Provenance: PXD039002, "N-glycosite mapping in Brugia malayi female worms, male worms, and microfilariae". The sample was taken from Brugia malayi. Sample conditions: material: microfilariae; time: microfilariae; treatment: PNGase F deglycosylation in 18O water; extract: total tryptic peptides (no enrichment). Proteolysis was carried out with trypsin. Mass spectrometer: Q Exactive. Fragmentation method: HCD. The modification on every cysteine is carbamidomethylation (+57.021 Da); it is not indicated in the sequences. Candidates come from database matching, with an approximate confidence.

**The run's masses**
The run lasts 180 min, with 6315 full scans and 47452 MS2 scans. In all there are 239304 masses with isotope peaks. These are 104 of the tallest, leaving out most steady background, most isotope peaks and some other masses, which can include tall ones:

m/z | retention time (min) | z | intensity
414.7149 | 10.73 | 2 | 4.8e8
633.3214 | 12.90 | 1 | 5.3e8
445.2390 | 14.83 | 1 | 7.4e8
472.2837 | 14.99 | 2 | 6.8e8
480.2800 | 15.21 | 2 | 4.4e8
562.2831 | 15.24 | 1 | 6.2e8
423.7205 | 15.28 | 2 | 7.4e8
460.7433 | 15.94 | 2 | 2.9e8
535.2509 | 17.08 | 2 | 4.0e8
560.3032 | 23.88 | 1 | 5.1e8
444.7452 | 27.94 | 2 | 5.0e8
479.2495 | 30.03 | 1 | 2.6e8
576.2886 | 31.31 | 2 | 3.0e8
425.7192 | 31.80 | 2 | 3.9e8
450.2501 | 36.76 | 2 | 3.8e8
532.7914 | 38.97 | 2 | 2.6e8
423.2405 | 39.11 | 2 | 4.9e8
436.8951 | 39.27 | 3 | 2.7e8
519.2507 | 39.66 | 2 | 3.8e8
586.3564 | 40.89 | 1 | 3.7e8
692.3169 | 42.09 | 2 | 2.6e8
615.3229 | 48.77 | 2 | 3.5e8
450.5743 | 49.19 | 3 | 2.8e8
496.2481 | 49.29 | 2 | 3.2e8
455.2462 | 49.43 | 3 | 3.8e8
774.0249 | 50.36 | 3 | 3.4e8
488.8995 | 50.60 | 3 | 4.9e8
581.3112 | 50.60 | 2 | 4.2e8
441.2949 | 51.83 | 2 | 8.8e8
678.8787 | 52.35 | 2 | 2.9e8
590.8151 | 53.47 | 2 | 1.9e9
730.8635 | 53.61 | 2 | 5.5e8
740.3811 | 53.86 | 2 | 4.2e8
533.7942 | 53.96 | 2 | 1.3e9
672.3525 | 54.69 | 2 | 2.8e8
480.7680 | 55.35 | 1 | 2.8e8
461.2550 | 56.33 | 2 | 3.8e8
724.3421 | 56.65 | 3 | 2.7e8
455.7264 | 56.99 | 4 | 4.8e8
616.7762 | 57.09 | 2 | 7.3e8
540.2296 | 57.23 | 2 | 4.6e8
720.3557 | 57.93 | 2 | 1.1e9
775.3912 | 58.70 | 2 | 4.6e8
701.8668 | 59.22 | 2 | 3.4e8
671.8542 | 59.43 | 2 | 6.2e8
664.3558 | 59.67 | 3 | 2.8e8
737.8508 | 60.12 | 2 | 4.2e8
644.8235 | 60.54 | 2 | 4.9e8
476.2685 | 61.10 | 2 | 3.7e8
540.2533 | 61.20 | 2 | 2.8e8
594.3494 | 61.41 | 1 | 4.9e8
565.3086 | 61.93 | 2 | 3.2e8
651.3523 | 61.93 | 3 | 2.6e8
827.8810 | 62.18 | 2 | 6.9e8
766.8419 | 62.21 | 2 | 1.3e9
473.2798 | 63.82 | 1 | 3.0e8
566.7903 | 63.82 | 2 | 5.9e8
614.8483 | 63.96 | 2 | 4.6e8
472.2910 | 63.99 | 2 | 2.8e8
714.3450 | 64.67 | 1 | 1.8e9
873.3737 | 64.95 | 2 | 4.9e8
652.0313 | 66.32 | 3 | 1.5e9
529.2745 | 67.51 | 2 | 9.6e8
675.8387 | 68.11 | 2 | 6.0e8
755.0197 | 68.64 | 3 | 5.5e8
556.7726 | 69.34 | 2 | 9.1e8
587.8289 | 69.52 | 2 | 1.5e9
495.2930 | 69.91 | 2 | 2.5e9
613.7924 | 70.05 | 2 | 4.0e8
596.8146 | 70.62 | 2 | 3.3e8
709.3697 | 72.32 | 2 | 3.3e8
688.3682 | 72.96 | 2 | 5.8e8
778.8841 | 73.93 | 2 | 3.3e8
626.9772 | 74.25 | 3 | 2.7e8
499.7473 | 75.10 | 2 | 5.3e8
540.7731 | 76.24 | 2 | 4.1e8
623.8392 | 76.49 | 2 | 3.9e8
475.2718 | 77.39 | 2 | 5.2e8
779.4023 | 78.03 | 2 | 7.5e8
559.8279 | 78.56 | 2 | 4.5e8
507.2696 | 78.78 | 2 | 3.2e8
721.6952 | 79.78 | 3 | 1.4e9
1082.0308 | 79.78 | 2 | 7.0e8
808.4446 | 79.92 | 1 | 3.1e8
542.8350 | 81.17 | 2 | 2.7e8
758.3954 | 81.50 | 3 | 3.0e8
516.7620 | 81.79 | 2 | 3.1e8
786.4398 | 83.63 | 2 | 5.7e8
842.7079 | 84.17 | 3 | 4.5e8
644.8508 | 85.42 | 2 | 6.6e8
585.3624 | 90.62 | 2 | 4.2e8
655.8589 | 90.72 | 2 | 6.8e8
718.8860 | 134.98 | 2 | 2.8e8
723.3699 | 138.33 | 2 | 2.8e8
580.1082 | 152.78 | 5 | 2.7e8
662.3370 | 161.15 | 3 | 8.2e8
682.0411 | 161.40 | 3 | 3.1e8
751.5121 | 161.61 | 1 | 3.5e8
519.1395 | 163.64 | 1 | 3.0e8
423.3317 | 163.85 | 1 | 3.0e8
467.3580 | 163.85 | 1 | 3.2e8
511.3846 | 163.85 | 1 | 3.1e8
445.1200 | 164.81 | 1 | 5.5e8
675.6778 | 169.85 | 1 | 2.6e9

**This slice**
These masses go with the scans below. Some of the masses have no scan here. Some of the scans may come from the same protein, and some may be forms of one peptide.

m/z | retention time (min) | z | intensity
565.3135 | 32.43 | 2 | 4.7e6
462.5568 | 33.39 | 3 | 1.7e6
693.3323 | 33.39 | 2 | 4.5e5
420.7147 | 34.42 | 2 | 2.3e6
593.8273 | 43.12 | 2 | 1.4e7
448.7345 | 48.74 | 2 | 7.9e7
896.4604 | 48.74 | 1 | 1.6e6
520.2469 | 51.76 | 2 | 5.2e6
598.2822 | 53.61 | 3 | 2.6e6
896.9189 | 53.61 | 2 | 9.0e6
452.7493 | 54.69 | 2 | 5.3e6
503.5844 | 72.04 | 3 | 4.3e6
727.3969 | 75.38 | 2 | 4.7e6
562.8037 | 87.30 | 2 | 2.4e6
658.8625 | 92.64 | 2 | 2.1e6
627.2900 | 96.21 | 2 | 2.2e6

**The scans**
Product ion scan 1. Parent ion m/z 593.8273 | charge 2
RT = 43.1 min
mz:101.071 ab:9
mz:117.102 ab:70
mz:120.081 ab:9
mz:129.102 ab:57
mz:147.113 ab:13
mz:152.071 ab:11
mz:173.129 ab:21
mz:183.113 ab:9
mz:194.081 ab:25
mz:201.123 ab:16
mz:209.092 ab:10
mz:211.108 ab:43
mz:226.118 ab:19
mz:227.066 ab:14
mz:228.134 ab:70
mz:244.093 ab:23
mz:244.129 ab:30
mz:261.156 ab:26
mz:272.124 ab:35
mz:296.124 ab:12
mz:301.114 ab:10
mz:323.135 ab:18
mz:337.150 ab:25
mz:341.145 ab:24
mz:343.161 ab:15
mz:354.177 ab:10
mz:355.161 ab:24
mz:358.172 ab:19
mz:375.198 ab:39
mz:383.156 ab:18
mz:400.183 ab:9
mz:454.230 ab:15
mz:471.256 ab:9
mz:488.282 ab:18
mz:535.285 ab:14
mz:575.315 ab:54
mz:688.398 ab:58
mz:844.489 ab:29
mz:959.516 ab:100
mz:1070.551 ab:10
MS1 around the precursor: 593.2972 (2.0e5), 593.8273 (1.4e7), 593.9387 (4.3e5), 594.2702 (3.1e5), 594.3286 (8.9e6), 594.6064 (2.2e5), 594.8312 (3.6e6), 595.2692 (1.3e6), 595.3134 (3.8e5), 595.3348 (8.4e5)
Labelled peaks: 147.11 (y1 +K); 261.16 (y2 +N); 375.20 (y3 +N); 488.28 (y4 +I); 575.32 (y5 +S); 688.40 (y6 +L); 844.49 (y8 +GV); 959.52 (y9 +D); 228.13 (b2 +VQ); 343.16 (b3 +D); 400.18 (b4 +G); 129.10 (y1-H2O); 244.13 (y2-NH3); 358.17 (y3-NH3); 471.26 (y4-NH3); 1070.55 (y10-NH3); 535.29 (y10-H2O++); 211.11 (b2-NH3); 383.16 (b4-NH3); 173.13 (int(LS-CO)); 183.11 (int(LS-H2O)); 201.12 (int(LS)); 244.09 (int(QD)); 272.12 (int(DGV)); 301.11 (int(QDG)); 101.07 (imm(Q))
Top candidate: VQDGVLSINNK
Posterior probability: 99%

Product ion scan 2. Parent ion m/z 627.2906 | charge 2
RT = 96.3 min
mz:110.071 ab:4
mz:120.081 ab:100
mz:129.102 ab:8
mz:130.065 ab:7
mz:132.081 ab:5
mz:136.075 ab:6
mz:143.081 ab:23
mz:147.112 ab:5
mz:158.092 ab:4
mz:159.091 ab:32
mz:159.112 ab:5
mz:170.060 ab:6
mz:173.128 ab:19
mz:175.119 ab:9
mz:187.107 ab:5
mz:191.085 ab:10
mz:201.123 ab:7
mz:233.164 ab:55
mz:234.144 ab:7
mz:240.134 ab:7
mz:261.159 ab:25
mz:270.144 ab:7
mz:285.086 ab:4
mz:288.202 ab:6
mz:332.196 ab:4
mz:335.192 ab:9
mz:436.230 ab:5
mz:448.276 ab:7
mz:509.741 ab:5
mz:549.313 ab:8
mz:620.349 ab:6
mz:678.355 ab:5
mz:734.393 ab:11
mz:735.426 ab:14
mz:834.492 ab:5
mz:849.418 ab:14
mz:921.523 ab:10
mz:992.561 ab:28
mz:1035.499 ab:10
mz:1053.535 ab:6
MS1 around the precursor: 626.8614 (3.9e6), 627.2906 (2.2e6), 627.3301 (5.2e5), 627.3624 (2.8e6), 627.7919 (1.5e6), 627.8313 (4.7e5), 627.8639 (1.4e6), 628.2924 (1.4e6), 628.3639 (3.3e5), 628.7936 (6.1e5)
Labelled peaks: 175.12 (y1 +R); 436.23 (y3 +NF); 549.31 (y4 +L); 620.35 (y5 +A); 734.39 (y6 +N); 849.42 (y7 +D); 1035.50 (y8 +W); 158.09 (y1-NH3); 509.74 (y8-NH3++); 191.09 (a2); 120.08 (imm(F)); 159.09 (imm(W))
Top candidate: SMWDNALNFR
Posterior probability: 99%
Likely interfering peptide: FLASVSTVLTSK (2+), giving 147.11 (y1); 234.14 (y2); 261.16 (b2); 332.20 (b3); 335.19 (y3); 448.28 (y4); 735.43 (y7); 834.49 (y8); 921.52 (y9); 992.56 (y10)

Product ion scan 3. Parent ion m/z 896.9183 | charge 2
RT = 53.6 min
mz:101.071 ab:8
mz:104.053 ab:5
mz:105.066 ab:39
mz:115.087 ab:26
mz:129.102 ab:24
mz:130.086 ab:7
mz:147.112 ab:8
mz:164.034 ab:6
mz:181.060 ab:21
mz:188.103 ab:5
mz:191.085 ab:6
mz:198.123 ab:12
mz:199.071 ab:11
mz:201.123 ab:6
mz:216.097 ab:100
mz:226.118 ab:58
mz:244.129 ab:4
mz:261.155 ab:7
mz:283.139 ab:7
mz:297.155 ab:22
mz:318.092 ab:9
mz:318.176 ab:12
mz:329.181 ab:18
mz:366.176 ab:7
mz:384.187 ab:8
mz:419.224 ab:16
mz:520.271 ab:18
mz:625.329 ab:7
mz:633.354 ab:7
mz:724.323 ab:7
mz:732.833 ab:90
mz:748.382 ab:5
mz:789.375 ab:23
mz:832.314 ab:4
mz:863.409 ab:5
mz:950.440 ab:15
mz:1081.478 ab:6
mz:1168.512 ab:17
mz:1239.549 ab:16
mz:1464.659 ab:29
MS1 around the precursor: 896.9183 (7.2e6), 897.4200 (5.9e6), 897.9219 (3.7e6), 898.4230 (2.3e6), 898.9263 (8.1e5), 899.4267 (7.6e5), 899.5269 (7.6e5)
Labelled peaks: 147.11 (y1 +K); 261.16 (y2 +N); 318.18 (y3 +G); 419.22 (y4 +T); 520.27 (y5 +T); 633.35 (y6 +I); 748.38 (y7 +D); 863.41 (y8 +D); 950.44 (y9 +S); 1081.48 (y10 +M); 1168.51 (y11 +S); 1239.55 (y12 +A); 1464.66 (y14 +PQ); 732.83 (y14++); 789.38 (y15++ +L); 216.10 (b2 +SQ); 329.18 (b3 +L); 625.33 (b6 +PQA); 129.10 (y1-H2O); 130.09 (y1-NH3); 244.13 (y2-NH3); 724.32 (y14-NH3++); 199.07 (b2-NH3); 188.10 (a2); 198.12 (int(PQ-CO)); 226.12 (int(PQ)); 297.16 (int(PQA)); 318.09 (int(SDD)); 384.19 (int(PQAS)); 101.07 (imm(Q)); 104.05 (imm(M))
Top candidate: SQLPQASMSDDITTGNK
Posterior probability: 90%

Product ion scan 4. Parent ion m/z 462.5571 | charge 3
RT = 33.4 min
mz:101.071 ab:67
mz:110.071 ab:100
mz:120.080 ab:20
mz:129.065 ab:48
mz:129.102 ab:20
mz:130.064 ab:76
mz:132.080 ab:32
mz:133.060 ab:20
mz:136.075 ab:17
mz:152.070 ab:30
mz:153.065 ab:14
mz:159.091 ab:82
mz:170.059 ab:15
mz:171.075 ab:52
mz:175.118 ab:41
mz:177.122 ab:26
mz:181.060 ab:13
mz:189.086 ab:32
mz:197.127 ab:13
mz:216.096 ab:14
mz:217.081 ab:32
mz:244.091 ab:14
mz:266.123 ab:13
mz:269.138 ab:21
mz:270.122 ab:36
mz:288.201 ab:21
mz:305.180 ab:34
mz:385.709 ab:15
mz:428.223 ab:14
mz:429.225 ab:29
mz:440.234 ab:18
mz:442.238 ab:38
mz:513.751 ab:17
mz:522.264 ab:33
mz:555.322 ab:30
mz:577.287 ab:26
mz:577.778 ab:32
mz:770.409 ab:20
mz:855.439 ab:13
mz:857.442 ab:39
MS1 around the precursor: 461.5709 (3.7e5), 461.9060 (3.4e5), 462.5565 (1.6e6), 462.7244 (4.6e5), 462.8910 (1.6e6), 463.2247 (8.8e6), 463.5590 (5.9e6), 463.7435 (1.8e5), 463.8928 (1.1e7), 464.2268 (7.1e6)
Labelled peaks: 175.12 (y1 +R); 440.23 (y3 +HQ); 855.44 (y7); 428.22 (y7++); 217.08 (b2 +TD); 189.09 (a2); 101.07 (imm(Q)); 110.07 (imm(H)); 159.09 (imm(W))
Top candidate: TDQWSSQLHQR
Posterior probability: 90%

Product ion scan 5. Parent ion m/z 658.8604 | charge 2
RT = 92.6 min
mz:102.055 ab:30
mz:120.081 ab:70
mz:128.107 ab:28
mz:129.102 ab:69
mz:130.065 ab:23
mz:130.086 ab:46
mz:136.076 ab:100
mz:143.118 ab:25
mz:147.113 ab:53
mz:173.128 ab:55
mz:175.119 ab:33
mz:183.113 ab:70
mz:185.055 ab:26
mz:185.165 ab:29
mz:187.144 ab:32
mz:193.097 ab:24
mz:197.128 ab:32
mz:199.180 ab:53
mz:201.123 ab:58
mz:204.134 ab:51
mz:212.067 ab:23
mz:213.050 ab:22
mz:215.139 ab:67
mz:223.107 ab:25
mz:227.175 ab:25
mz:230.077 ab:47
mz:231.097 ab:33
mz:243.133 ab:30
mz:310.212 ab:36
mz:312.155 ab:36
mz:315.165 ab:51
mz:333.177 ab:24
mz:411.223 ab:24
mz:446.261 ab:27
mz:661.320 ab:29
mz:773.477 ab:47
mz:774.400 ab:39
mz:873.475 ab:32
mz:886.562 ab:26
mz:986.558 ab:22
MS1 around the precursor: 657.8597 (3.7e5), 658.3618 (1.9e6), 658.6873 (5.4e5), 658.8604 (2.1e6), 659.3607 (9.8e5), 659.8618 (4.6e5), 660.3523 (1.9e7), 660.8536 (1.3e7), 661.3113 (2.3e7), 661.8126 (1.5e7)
Labelled peaks: 147.11 (y1 +K); 204.13 (y2 +G); 333.18 (y3 +E); 446.26 (y4 +I); 773.48 (y7 +ITI); 886.56 (y8 +L); 230.08 (b2 +DN); 129.10 (y1-H2O); 130.09 (y1-NH3); 315.17 (y3-H2O); 212.07 (b2-H2O); 213.05 (b2-NH3); 102.06 (imm(E))
Top candidate: DNNSLITIIEGK
Posterior probability: 90%
Likely interfering peptide: VTELVLSYTYK (2+), giving 201.12 (b2); 411.22 (y3); 661.32 (y5); 774.40 (y6); 873.48 (y7); 986.56 (y8)

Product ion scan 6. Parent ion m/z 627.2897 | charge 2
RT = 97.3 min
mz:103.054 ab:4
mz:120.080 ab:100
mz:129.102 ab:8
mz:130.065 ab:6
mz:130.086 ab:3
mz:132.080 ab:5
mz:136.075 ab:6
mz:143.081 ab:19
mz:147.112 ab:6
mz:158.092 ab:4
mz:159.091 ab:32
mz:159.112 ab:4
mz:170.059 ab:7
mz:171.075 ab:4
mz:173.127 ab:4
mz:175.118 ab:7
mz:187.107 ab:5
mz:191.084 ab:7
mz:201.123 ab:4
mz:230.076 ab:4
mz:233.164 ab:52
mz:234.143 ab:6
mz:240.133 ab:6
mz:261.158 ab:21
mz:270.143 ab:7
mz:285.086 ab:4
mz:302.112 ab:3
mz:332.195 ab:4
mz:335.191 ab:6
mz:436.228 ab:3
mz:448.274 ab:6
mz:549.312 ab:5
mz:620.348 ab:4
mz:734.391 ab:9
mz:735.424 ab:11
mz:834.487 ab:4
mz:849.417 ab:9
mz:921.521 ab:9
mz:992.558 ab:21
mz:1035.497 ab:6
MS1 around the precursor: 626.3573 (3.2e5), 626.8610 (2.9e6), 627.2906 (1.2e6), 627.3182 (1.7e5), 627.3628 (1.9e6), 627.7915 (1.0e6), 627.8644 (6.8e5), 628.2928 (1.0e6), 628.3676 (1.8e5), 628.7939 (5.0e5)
Same precursor as scan 2. Shared peaks include scan 2's y1, y3, y4, y5, y6, y7 and y8.
Labelled peaks: 175.12 (y1 +R); 436.23 (y3 +NF); 549.31 (y4 +L); 620.35 (y5 +A); 734.39 (y6 +N); 849.42 (y7 +D); 1035.50 (y8 +W); 158.09 (y1-NH3); 191.08 (a2); 230.08 (int(DN)); 302.11 (int(WD)); 120.08 (imm(F)); 159.09 (imm(W))
Top candidate: SMWDNALNFR
Posterior probability: 99%
Likely interfering peptide: FLASVSTVLTSK (2+), giving 147.11 (y1); 234.14 (y2); 261.16 (b2); 332.20 (b3); 335.19 (y3); 448.27 (y4); 735.42 (y7); 834.49 (y8); 921.52 (y9); 992.56 (y10)

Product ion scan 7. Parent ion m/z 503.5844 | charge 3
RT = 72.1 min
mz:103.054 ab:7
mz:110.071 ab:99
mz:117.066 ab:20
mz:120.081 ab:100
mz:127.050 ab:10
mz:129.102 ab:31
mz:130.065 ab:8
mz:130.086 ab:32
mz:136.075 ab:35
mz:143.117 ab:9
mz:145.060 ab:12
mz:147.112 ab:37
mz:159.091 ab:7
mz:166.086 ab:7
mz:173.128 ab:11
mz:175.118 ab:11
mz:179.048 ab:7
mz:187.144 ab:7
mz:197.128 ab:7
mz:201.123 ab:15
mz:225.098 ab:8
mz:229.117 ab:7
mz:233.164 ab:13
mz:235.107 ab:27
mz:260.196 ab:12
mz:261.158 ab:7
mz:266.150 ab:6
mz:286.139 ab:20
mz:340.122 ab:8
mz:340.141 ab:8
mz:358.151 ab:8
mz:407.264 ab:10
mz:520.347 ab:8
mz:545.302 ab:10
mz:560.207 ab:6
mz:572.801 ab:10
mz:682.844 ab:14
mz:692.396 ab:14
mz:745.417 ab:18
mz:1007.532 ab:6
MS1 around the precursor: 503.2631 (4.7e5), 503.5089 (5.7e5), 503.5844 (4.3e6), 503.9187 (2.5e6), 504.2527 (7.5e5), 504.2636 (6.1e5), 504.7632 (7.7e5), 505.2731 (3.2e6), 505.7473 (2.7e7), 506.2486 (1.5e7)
Labelled peaks: 147.11 (y1 +K); 260.20 (y2 +I); 407.26 (y3 +F); 520.35 (y4 +L); 692.40 (y6 +GD); 1007.53 (y9 +SDL); 572.80 (y10++ +H); 682.84 (y12++ +GY); 145.06 (b2 +GS); 129.10 (y1-H2O); 130.09 (y1-NH3); 127.05 (b2-H2O); 117.07 (a2); 201.12 (int(DL-CO)); 225.10 (int(HS)); 229.12 (int(DL)); 233.16 (int(LF-CO)); 261.16 (int(LF)); 286.14 (int(DLG)); 340.12 (int(HSD)); 358.15 (int(GYH)); 110.07 (imm(H)); 120.08 (imm(F)); 136.08 (imm(Y))
Top candidate: GSGYHSDLGDLFIK
Posterior probability: 99%

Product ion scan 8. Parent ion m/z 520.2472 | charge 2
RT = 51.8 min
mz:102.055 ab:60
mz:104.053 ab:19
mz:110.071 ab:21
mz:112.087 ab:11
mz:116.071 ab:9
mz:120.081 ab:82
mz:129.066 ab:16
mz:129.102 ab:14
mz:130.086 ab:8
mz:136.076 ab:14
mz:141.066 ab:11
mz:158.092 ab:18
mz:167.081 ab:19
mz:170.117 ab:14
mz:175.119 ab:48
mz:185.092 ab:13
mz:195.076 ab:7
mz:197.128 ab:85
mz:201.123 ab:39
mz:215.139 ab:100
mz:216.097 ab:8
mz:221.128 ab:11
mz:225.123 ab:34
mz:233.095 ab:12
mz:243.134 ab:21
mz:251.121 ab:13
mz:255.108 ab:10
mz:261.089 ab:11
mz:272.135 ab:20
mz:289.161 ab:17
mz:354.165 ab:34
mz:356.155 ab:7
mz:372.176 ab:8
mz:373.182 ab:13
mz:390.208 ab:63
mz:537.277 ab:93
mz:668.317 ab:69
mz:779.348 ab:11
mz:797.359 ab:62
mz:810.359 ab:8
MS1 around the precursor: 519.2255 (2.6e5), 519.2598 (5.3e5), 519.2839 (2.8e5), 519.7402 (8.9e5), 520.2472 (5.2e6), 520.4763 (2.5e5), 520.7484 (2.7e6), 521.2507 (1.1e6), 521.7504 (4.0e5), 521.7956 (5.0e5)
Labelled peaks: 175.12 (y1 +R); 289.16 (y2 +N); 390.21 (y3 +T); 537.28 (y4 +F); 668.32 (y5 +M); 797.36 (y6 +E); 243.13 (b2 +EL); 372.18 (b3 +E); 158.09 (y1-NH3); 272.14 (y2-NH3); 373.18 (y3-NH3); 779.35 (y6-H2O); 225.12 (b2-H2O); 354.17 (b3-H2O); 102.06 (a1); 215.14 (a2); 216.10 (int(TN)); 233.10 (int(EM-CO)); 261.09 (int(EM)); 104.05 (imm(M)); 112.09 (imm(R-NH3)); 120.08 (imm(F))
Top candidate: ELEMFTNR
Posterior probability: 99%

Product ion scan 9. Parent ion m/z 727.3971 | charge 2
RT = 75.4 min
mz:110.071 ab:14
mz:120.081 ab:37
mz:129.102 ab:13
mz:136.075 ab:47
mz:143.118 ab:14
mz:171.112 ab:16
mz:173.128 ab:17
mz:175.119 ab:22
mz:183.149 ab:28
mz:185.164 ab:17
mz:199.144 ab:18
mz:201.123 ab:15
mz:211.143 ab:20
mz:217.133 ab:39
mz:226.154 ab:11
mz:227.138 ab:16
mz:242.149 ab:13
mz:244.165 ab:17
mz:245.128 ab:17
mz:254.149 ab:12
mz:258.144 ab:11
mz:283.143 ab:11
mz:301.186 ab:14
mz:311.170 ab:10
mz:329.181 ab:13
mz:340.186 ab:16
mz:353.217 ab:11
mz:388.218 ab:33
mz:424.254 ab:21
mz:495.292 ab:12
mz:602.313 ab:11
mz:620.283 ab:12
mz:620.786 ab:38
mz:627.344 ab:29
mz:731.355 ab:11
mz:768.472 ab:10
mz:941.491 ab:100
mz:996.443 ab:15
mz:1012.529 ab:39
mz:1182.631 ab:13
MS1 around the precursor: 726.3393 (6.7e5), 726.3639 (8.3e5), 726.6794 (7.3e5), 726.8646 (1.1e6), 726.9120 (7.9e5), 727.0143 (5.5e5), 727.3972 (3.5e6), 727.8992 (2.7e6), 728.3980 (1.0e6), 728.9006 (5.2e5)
Labelled peaks: 244.17 (y2 +PK); 301.19 (y3 +G); 388.22 (y4 +S); 602.31 (y6 +VD); 731.36 (y7 +E); 941.49 (y9 +PL); 1012.53 (y10 +A); 1182.63 (y12 +GL); 329.18 (b4); 129.10 (y1-H2O); 226.15 (y2-H2O); 227.14 (y2-NH3); 254.15 (b3-H2O); 311.17 (b4-H2O); 424.25 (b5-H2O); 495.29 (b6-H2O); 242.15 (int(GLA)); 258.14 (int(SLG)); 340.19 (int(PLE))
Top candidate: ASLGLAPLEVDSGPK
Posterior probability: 99%

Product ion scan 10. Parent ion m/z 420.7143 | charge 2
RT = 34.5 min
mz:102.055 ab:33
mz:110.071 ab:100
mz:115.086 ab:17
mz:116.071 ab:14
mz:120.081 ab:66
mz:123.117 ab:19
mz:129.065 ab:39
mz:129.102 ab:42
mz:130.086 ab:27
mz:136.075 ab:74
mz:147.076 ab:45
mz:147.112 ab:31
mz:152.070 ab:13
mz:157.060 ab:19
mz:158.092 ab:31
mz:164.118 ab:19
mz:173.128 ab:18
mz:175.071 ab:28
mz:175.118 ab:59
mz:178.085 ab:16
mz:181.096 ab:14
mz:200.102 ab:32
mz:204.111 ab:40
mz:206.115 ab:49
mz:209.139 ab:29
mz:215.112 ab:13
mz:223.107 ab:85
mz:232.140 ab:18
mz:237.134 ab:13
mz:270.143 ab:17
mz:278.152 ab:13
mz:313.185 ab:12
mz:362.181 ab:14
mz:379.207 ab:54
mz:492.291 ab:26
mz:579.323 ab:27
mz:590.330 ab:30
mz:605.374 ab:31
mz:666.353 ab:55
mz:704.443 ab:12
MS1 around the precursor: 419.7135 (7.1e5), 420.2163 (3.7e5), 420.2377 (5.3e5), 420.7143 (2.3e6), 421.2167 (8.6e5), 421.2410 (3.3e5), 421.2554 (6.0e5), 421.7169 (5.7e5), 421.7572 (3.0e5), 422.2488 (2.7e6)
Labelled peaks: 175.12 (y1 +R); 232.14 (y2 +G); 379.21 (y3 +F); 492.29 (y4 +L); 579.32 (y5 +S); 666.35 (y6 +S); 175.07 (b2 +SS); 158.09 (y1-NH3); 215.11 (y2-NH3); 362.18 (y3-NH3); 157.06 (b2-H2O); 147.08 (a2); 120.08 (imm(F))
Top candidate: SSSSLFGR
Posterior probability: 99%

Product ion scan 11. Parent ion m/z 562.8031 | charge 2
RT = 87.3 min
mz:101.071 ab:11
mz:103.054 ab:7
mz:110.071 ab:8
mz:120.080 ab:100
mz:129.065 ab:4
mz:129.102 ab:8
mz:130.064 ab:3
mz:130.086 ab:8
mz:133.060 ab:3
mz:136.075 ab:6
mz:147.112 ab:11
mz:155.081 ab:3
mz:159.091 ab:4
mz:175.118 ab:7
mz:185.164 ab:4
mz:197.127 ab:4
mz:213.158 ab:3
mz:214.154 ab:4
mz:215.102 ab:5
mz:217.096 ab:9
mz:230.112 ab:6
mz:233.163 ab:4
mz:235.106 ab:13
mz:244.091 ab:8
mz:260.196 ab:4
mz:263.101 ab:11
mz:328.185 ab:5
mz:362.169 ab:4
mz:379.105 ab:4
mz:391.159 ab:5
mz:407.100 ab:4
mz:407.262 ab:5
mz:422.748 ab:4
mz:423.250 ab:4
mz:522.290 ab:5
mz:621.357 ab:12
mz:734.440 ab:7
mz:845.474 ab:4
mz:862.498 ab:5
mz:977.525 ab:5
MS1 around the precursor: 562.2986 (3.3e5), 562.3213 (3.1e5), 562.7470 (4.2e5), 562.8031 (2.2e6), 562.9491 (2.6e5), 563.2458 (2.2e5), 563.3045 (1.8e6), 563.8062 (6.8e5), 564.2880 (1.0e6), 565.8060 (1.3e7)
Labelled peaks: 147.11 (y1 +K); 260.20 (y2 +I); 407.26 (y3 +F); 522.29 (y4 +D); 621.36 (y5 +V); 734.44 (y6 +I); 862.50 (y7 +Q); 977.53 (y8 +D); 263.10 (b2 +FD); 391.16 (b3 +Q); 129.10 (y1-H2O); 130.09 (y1-NH3); 845.47 (y7-NH3); 422.75 (y7-H2O++); 235.11 (a2); 185.16 (int(IV-CO)); 213.16 (int(IV)); 215.10 (int(VD)); 244.09 (int(DQ)); 328.19 (int(IVD)); 362.17 (int(VDF)); 101.07 (imm(Q)); 120.08 (imm(F)); 423.25 (y7-H2O++ M+1)
Top candidate: FDQIVDFIK
Posterior probability: 99%

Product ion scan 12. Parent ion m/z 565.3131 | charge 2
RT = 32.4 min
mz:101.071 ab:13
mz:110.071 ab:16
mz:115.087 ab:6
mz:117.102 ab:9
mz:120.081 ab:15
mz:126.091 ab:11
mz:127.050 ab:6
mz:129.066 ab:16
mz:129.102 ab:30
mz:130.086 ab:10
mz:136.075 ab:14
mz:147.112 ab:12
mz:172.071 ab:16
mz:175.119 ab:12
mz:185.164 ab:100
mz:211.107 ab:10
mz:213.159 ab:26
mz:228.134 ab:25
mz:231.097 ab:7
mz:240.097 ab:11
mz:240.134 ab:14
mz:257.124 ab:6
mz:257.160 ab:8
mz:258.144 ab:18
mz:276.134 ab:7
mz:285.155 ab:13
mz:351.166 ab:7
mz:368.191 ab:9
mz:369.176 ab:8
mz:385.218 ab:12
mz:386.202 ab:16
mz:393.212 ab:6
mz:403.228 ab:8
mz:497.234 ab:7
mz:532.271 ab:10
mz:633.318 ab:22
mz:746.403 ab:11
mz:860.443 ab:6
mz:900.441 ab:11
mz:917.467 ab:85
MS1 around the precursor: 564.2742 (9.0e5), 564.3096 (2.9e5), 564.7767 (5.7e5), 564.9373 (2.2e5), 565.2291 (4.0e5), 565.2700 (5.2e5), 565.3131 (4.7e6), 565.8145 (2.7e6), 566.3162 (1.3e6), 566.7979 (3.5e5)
Labelled peaks: 147.11 (y1 +K); 403.23 (y3 +QQ); 532.27 (y4 +E); 633.32 (y5 +T); 746.40 (y6 +L); 860.44 (y7 +N); 917.47 (y8 +G); 213.16 (b2 +VI); 129.10 (y1-H2O); 130.09 (y1-NH3); 257.16 (y2-H2O); 258.14 (y2-NH3); 385.22 (y3-H2O); 386.20 (y3-NH3); 900.44 (y8-NH3); 185.16 (a2); 172.07 (int(GN)); 228.13 (int(NL)); 231.10 (int(TE)); 257.12 (int(QQ)); 285.16 (int(IGN)); 101.07 (imm(Q))
Top candidate: VIGNLTEQQK
Posterior probability: 99%

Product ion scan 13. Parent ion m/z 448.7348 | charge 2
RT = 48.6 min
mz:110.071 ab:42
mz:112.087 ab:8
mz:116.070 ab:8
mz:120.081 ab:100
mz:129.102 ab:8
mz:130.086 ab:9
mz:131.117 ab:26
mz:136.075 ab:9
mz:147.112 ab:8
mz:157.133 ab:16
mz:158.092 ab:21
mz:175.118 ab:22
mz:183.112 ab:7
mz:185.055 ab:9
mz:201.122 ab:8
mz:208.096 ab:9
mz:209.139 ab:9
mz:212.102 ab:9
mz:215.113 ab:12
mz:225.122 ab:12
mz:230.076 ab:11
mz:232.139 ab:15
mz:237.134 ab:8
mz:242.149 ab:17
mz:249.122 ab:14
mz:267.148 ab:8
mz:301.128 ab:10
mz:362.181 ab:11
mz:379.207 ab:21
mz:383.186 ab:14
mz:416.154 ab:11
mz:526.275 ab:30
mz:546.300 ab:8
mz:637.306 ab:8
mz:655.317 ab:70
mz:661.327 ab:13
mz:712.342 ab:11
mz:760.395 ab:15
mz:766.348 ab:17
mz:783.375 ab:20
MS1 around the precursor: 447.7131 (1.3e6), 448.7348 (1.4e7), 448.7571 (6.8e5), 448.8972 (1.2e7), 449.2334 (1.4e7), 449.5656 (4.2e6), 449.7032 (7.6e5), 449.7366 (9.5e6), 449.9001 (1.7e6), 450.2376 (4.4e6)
Labelled peaks: 175.12 (y1 +R); 232.14 (y2 +G); 379.21 (y3 +F); 526.28 (y4 +F); 655.32 (y5 +E); 783.38 (y6 +Q); 242.15 (b2 +IQ); 158.09 (y1-NH3); 215.11 (y2-NH3); 362.18 (y3-NH3); 637.31 (y5-H2O); 766.35 (y6-NH3); 383.19 (y6-H2O++); 225.12 (b2-NH3); 112.09 (imm(R-NH3)); 120.08 (imm(F))
Top candidate: IQEFFGR
Posterior probability: 99%

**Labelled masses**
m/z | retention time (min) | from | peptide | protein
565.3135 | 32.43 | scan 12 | VIGNLTEQQK | Bm12956 (A0A0K0IWE1)
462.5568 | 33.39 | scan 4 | TDQWSSQLHQR | Bm12956 (A0A0K0IWE1)
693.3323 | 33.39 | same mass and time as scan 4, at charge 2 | TDQWSSQLHQR | Bm12956 (A0A0K0IWE1)
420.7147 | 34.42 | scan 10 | SSSSLFGR | Bm2291 (A0A0H5SDM0)
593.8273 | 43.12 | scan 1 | VQDGVLSINNK | Bm12956 (A0A0K0IWE1)
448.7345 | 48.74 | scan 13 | IQEFFGR | Bm12956 (A0A0K0IWE1)
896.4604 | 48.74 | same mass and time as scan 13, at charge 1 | IQEFFGR | Bm12956 (A0A0K0IWE1)
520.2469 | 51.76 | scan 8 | ELEMFTNR | Bm12956 (A0A0K0IWE1)
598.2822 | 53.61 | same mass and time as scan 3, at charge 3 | SQLPQASMSDDITTGNK | Bm12956 (A0A0K0IWE1)
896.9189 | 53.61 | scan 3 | SQLPQASMSDDITTGNK | Bm12956 (A0A0K0IWE1)
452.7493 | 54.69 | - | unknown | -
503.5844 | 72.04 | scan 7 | GSGYHSDLGDLFIK | protein-ribulosamine 3-kinase (A0A0K0JRU6)
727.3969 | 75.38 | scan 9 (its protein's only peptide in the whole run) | ASLGLAPLEVDSGPK | bma-snu-66 (rests on one peptide)
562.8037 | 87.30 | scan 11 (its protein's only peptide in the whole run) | FDQIVDFIK | bma-gop-2 (rests on one peptide)
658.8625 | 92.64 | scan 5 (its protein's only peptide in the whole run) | DNNSLITIIEGK | bma-lntl-1.2 (rests on one peptide)
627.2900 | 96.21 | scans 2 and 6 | SMWDNALNFR | Bm12956 (A0A0K0IWE1)

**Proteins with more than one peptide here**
- Scans 1, 2, 3, 4, 6, 8, 12 and 13: 7 peptides of Bm12956 (Bm12956, A0A0K0IWE1). These scans cover residues 43-63, 65-90 and 97-123 of its 147 residues.